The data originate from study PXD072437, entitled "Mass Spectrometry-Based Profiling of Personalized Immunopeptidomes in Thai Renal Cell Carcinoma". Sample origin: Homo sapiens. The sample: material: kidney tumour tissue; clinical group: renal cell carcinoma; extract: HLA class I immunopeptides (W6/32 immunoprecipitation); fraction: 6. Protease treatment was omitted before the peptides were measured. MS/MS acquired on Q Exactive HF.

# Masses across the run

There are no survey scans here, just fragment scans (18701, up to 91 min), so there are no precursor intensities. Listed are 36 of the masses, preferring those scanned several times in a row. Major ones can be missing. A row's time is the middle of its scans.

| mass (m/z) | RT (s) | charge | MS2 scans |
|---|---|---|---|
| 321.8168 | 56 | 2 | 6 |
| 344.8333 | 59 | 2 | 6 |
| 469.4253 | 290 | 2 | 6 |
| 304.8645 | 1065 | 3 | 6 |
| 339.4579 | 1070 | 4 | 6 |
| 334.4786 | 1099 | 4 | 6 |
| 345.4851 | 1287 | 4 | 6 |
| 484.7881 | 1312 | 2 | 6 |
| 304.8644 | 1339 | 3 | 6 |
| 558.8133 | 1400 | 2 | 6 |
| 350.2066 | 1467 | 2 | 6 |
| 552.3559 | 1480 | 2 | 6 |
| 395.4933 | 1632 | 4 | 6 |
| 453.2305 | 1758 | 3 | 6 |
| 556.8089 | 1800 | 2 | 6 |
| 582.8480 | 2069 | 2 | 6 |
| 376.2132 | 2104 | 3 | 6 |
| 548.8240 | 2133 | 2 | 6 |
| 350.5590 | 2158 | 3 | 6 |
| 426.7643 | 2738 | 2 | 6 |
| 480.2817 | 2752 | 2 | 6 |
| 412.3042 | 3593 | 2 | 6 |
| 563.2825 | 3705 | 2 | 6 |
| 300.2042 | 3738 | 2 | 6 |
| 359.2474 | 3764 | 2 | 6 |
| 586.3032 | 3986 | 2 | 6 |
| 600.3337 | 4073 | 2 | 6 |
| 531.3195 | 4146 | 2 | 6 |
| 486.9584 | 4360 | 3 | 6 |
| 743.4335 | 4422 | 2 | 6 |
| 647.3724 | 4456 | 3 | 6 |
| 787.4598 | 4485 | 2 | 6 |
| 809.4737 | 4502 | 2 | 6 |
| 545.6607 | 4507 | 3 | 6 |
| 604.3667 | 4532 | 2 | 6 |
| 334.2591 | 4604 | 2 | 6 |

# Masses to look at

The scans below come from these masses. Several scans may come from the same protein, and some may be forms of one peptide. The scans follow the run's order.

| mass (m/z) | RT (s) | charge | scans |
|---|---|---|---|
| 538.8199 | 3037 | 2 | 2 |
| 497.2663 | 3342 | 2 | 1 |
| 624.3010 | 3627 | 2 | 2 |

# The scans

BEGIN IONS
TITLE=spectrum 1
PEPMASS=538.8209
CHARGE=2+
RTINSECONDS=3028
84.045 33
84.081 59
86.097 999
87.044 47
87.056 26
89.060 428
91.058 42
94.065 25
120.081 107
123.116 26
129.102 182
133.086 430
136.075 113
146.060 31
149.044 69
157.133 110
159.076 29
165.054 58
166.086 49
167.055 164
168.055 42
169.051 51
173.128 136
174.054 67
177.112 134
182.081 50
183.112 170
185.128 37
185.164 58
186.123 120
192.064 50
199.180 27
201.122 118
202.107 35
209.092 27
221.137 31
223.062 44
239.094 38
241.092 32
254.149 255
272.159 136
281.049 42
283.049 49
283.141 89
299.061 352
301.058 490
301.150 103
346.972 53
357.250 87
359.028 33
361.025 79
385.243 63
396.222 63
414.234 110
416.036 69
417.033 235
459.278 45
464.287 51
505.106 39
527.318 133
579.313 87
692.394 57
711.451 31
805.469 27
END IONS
Marked peaks: y1 +F = 166.086; y4 +GKI = 464.287; y5 +D = 579.313; y6 +I = 692.394; b2 +LS = 201.122; b3 +A = 272.159; b4 +I = 385.243; b2-H2O = 183.112; b3-H2O = 254.149; a2 = 173.128; a4 = 357.250; int(DGK) = 301.150; int(IDGK) = 414.234; Imm-K-NH3 = 84.081; Imm-L/I = 86.097; Imm-F = 120.081
Best candidate: LSAIIDGKIF
Match confidence: 0.99

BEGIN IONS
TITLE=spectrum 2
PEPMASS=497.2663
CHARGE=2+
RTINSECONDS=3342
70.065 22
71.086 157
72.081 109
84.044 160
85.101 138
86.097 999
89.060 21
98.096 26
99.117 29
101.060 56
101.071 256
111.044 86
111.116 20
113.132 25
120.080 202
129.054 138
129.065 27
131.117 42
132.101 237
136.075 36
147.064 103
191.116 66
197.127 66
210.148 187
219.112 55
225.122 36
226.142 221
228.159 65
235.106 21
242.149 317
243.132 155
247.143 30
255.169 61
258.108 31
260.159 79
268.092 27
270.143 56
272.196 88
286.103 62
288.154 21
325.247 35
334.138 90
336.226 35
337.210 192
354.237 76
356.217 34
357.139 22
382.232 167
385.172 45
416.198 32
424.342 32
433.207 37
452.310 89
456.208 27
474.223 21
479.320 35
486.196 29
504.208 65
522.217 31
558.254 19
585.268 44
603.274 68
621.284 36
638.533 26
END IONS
Marked peaks: y1 +L = 132.101; y2 +Q = 260.159; b2 +FA = 219.112; b3 +D = 334.138; b5 +ST = 522.217; b6 +V = 621.284; y2-H2O = 242.149; y2-NH3 = 243.132; y3-NH3 = 356.217; b5-H2O = 504.208; b6-H2O = 603.274; a2 = 191.116; int(STV-H2O) = 270.143; int(STV) = 288.154; Imm-V = 72.081; Imm-Q-NH3 = 84.044; Imm-L/I = 86.097; Imm-Q = 101.071; Imm-F = 120.080
Best candidate: FADSTVLQL
Match confidence: 0.95

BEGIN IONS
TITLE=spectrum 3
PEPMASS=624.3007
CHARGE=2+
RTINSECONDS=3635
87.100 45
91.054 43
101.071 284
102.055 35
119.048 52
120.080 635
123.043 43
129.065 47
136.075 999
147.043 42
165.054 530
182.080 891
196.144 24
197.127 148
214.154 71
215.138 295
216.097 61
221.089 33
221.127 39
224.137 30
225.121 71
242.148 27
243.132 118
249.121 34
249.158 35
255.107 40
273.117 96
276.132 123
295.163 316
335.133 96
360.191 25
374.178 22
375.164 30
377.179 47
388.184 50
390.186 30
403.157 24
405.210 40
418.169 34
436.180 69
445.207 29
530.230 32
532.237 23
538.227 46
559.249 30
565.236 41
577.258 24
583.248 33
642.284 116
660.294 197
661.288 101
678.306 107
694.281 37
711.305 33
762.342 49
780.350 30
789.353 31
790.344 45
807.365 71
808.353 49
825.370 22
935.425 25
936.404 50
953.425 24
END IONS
Marked peaks: y1 +Y = 182.080; y2 +L = 295.163; b2 +EL = 243.132; b5 +YGN = 577.258; b6 +T = 678.306; b7 +F = 825.370; b8 +Q = 953.425; y3-H2O = 405.210; b2-H2O = 225.121; b3-H2O = 388.184; b4-H2O = 445.207; b5-H2O = 559.249; b6-H2O = 660.294; b7-H2O = 807.365; b7-NH3 = 808.353; b8-H2O = 935.425; b8-NH3 = 936.404; a1 = 102.055; a2 = 215.138; int(QL-CO) = 214.154; int(NT) = 216.097; int(YG) = 221.089; int(TF-CO) = 221.127; int(QL) = 242.148; int(TF) = 249.121; int(GNT-H2O) = 255.107; int(GNT) = 273.117; int(FQ) = 276.132; int(YGN) = 335.133; int(TFQ) = 377.179; int(YGNT) = 436.180; Imm-Q = 101.071; Imm-F = 120.080; Imm-Y = 136.075
Best candidate: ELYGNTFQLY
Match confidence: 0.99

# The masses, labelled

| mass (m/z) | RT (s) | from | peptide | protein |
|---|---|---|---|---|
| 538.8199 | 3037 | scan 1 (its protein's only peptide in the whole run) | LSAIIDGKIF | PPP4C (rests on one peptide) |
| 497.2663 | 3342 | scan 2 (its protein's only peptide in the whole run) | FADSTVLQL | ENTPD5 (rests on one peptide) |
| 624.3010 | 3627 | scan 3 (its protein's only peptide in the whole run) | ELYGNTFQLY | PUM3 (rests on one peptide) |